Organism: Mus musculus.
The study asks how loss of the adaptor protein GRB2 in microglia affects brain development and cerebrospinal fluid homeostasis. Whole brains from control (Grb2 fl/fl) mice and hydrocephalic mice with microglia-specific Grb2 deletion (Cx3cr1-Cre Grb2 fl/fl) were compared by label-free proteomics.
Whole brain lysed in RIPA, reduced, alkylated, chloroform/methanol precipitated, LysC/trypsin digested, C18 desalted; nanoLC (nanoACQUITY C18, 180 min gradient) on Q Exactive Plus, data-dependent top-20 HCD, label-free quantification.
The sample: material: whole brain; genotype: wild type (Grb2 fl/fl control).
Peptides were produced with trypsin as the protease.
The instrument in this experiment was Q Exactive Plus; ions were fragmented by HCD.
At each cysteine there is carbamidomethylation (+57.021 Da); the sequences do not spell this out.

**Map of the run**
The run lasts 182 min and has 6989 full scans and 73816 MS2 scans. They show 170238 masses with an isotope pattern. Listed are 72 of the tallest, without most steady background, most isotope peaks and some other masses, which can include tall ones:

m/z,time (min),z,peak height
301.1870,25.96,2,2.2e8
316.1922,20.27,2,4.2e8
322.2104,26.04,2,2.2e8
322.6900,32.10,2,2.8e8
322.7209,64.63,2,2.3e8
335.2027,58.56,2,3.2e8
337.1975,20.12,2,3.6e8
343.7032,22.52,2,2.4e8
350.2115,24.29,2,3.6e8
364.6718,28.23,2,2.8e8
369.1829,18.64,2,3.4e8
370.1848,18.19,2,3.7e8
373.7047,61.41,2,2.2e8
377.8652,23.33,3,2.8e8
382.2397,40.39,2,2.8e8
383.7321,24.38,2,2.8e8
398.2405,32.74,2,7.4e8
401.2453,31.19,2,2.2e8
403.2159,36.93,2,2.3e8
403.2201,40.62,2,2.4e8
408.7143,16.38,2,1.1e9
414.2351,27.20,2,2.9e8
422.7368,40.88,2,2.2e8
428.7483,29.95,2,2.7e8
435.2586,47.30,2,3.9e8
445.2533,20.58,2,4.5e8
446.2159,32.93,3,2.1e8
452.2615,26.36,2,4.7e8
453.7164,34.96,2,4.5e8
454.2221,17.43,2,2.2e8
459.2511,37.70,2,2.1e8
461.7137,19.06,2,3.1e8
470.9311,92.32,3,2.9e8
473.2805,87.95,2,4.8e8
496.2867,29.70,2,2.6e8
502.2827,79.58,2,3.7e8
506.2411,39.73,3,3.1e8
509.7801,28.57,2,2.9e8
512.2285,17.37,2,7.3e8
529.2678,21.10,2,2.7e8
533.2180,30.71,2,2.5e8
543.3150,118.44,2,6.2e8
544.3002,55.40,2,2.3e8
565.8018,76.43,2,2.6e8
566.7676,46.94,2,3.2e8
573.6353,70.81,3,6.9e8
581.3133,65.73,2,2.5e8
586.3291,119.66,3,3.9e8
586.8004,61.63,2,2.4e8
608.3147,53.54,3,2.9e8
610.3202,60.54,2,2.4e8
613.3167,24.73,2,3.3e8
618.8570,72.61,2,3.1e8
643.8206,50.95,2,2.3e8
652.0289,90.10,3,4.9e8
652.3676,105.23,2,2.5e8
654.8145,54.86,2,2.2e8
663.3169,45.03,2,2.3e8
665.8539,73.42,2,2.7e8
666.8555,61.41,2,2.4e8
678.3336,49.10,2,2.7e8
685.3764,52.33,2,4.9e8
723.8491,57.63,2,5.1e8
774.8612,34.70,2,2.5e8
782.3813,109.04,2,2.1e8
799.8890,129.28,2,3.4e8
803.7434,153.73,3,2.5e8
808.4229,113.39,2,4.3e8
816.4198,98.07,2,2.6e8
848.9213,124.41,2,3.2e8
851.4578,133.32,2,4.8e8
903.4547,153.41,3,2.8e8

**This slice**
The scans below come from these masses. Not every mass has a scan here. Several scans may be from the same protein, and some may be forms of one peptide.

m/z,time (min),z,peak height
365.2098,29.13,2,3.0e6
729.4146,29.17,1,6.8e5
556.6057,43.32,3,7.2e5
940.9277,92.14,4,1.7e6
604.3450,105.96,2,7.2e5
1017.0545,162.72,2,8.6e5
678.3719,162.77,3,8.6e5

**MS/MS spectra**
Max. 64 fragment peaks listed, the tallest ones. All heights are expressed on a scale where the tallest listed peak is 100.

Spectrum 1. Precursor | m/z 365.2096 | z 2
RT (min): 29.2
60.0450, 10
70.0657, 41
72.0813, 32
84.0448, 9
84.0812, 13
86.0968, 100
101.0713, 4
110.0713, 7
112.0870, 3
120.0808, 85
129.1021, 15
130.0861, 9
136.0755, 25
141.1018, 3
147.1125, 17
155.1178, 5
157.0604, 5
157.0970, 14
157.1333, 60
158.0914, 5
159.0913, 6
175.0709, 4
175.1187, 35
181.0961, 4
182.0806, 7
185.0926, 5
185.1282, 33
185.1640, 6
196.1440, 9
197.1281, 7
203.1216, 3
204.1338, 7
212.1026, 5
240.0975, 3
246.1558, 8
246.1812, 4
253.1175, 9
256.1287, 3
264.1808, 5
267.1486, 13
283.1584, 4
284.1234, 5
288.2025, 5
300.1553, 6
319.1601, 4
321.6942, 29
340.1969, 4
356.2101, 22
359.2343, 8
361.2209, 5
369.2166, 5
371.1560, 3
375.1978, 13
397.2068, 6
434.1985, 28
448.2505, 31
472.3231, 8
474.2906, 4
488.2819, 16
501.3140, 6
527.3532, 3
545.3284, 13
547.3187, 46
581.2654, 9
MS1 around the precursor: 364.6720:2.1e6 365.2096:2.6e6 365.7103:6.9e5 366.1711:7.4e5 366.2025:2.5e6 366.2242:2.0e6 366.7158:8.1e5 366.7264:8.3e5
Sequence: SPADIVK
Probability correct: 99%
Source protein: Calcium-binding protein 39 (Cab39, Q06138)
Explained peaks: 147.1125 [y1] | 246.1812 [y2] | 474.2906 [y4] | 545.3284 [y5] | 321.6942 [y6++] | 185.0926 [b2] | 256.1287 [b3] | 371.1560 [b4] | 129.1021 [y1-H2O] | 130.0861 [y1-NH3] | 60.0450 [a1] | 157.0970 [a2] | 284.1234 [int(PAD)] | 300.1553 [int(ADI)] | 397.2068 [int(PADI)] | 70.0657 [imm. P] | 72.0813 [imm. V] | 84.0812 [imm. K-NH3] | 86.0968 [imm. L/I]

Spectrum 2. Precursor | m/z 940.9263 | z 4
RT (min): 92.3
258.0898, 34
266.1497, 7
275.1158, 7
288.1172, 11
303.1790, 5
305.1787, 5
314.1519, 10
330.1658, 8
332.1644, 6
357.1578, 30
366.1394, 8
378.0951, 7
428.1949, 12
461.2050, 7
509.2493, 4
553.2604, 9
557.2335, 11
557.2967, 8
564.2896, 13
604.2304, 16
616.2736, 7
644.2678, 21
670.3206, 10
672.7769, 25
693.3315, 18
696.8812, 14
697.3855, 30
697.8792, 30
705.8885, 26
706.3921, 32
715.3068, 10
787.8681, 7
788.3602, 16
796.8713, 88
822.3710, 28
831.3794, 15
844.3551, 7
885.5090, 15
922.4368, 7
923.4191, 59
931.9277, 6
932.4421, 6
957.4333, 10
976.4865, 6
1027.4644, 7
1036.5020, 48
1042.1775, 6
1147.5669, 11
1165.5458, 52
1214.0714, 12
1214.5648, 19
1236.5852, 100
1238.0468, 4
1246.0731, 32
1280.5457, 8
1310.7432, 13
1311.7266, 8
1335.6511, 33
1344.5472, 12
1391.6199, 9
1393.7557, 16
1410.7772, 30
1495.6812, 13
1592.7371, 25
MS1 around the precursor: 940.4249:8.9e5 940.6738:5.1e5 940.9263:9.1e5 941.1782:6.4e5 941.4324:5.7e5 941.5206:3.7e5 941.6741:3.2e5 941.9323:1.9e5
Sequence: unassigned

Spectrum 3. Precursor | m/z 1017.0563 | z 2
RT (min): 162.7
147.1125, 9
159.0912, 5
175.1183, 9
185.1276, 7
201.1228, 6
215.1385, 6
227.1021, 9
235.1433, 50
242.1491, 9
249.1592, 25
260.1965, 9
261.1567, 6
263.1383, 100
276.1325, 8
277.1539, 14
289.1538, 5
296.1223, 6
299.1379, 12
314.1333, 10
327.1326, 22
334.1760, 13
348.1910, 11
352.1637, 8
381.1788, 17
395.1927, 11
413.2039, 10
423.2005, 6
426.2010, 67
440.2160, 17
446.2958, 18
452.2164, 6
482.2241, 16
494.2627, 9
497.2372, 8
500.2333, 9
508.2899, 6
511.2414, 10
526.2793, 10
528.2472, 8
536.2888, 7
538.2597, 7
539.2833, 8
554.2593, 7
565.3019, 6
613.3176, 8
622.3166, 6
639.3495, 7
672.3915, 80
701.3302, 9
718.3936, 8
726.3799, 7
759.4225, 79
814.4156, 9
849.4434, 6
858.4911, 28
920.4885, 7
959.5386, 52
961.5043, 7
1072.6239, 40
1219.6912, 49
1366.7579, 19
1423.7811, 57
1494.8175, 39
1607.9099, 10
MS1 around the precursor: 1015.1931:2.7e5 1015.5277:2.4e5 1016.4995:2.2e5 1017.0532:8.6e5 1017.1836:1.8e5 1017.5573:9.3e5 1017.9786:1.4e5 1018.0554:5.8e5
Sequence: VYYIAGFFLTVSPESVLK
Probability correct: 99%
Source protein: Adenosine kinase (Adk, P55264)
Explained peaks: 147.1125 [y1] | 260.1965 [y2] | 446.2958 [y4] | 672.3915 [y6] | 759.4225 [y7] | 858.4911 [y8] | 959.5386 [y9] | 1072.6239 [y10] | 1219.6912 [y11] | 1366.7579 [y12] | 1423.7811 [y13] | 1494.8175 [y14] | 1607.9099 [y15] | 263.1383 [b2] | 426.2010 [b3] | 539.2833 [b4] | 814.4156 [b7] | 235.1433 [a2] | 185.1276 [int(IA)] | 201.1228 [int(TV)] | 215.1385 [int(LT)] | 227.1021 [int(PE)] | 242.1491 [int(IAG)] | 249.1592 [int(YI-CO)] | 261.1567 [int(FL)] | 276.1325 [int(AGF)] | 277.1539 [int(YI)] | 296.1223 [int(SPE-H2O)] | 299.1379 [int(YY-CO)] | 314.1333 [int(SPE)] | 327.1326 [int(YY)] | 348.1910 [int(YIA)] | 352.1637 [int(GFF)] | 413.2039 [int(VSPE)] | 423.2005 [int(AGFF)] | 440.2160 [int(YYI)]

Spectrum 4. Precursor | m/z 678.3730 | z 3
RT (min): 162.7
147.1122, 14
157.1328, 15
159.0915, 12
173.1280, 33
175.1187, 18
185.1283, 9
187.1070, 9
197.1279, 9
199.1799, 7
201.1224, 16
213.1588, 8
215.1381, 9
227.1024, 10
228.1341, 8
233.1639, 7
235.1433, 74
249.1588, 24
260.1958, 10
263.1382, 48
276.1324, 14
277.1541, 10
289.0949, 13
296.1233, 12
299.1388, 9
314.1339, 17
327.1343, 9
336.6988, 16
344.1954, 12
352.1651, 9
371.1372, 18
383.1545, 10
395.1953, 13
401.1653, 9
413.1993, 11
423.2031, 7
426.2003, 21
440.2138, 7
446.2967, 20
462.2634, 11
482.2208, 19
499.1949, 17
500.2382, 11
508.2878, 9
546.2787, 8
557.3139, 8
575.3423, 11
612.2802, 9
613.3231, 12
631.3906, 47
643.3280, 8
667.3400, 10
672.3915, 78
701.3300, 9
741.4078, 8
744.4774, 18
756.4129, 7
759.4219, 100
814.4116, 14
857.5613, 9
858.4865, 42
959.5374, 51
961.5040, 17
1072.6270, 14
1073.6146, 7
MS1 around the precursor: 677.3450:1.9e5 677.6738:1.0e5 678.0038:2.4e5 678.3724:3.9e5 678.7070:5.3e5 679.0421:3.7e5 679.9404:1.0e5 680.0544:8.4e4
Same neutral mass as scan 3, at another charge and at about the same time. The peaks in common include scan 3's y1, y2, y4, y6, y7, y8, y9 and y10.
Sequence: VYYIAGFFLTVSPESVLK
Probability correct: 99%
Source protein: Adenosine kinase (Adk, P55264)
Explained peaks: 147.1122 [y1] | 260.1958 [y2] | 446.2967 [y4] | 575.3423 [y5] | 672.3915 [y6] | 336.6988 [y6++] | 759.4219 [y7] | 858.4865 [y8] | 959.5374 [y9] | 1072.6270 [y10] | 263.1382 [b2] | 426.2003 [b3] | 667.3400 [b6] | 814.4116 [b7] | 215.1381 [y4-NH3++] | 741.4078 [y7-H2O] | 235.1433 [a2] | 157.1328 [int(IA-CO)] | 173.1280 [int(TV-CO)] | 185.1283 [int(IA)] | 187.1070 [int(VS)] | 201.1224 [int(TV)] | 213.1588 [int(VL)] | 227.1024 [int(PE)] | 249.1588 [int(YI-CO)] | 276.1324 [int(AGF)] | 277.1541 [int(YI)] | 296.1233 [int(SPE-H2O)] | 299.1388 [int(YY-CO)] | 314.1339 [int(SPE)] | 327.1343 [int(YY)] | 352.1651 [int(GFF)] | 401.1653 [int(SPES)] | 413.1993 [int(VSPE)] | 423.2031 [int(AGFF)] | 440.2138 [int(YYI)]

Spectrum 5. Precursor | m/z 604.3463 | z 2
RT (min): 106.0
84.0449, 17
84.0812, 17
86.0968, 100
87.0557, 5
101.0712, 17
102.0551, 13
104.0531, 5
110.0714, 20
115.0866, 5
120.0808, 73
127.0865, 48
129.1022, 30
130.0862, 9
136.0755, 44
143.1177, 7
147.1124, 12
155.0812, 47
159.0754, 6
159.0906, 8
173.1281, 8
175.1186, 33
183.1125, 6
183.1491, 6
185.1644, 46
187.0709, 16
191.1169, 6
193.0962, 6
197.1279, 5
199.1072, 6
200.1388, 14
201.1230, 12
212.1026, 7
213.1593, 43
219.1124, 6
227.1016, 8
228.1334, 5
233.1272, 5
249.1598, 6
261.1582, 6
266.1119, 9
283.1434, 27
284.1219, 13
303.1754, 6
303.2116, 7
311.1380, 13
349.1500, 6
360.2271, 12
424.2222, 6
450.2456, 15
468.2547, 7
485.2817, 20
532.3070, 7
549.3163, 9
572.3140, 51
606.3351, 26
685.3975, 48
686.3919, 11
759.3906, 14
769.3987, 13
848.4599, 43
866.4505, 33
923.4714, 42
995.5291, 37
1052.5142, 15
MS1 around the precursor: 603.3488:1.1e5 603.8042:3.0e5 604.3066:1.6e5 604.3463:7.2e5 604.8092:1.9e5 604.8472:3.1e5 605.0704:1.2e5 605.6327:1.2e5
Sequence: VLFYISPVNR
Probability correct: 99%
Source protein: Late secretory pathway protein AVL9 homolog (Avl9, Q80U56)
Explained peaks: 175.1186 [y1] | 485.2817 [y4] | 572.3140 [y5] | 685.3975 [y6] | 848.4599 [y7] | 995.5291 [y8] | 213.1593 [b2] | 360.2271 [b3] | 468.2547 [y4-NH3] | 185.1644 [a2] | 173.1281 [int(IS-CO)] | 183.1125 [int(IS-H2O)] | 197.1279 [int(PV)] | 201.1230 [int(IS)] | 261.1582 [int(LF)] | 283.1434 [int(FY-CO)] | 311.1380 [int(FY)] | 424.2222 [int(LFY)] | 86.0968 [imm. L/I] | 87.0557 [imm. N] | 120.0808 [imm. F] | 136.0755 [imm. Y]

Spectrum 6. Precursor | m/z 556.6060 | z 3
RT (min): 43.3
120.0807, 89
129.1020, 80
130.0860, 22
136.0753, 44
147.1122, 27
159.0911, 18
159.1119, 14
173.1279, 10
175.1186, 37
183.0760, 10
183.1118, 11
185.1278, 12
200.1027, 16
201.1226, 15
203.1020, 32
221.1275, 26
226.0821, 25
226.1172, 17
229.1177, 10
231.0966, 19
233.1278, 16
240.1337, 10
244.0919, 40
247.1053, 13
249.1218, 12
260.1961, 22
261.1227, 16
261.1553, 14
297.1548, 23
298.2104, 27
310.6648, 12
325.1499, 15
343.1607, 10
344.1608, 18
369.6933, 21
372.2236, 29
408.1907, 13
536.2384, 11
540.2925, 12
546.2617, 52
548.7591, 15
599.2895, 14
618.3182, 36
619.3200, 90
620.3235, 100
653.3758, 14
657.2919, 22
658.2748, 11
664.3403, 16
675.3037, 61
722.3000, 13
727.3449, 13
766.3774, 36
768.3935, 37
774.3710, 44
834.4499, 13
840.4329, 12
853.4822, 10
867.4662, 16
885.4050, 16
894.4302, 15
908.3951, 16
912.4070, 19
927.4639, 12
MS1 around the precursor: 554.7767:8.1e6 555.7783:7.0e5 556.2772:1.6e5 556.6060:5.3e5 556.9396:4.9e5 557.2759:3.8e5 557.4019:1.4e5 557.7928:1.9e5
Sequence: TEKPYFQVEGNNNK
Probability correct: 99%
Source protein: Late secretory pathway protein AVL9 homolog (Avl9, Q80U56)
Explained peaks: 147.1122 [y1] | 261.1553 [y2] | 546.2617 [y5] | 675.3037 [y6] | 774.3710 [y7] | 231.0966 [b2] | 766.3774 [b6] | 894.4302 [b7] | 129.1020 [y1-H2O] | 130.0860 [y1-NH3] | 657.2919 [y6-H2O] | 658.2748 [y6-NH3] | 885.4050 [y8-NH3] | 203.1020 [a2] | 408.1907 [int(PYF)] | 120.0807 [imm. F] | 136.0753 [imm. Y]

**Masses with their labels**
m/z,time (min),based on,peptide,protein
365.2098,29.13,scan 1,SPADIVK,Cab39
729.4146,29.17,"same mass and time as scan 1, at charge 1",SPADIVK,Cab39
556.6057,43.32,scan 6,TEKPYFQVEGNNNK,Avl9
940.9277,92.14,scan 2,unknown,-
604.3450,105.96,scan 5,VLFYISPVNR,Avl9
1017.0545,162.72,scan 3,VYYIAGFFLTVSPESVLK,Adk
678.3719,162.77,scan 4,VYYIAGFFLTVSPESVLK,Adk

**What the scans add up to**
- Scans 5 and 6: 2 peptides of Late secretory pathway protein AVL9 homolog (Avl9, Q80U56). These scans cover residues 204-213 and 293-306 of its 649 residues.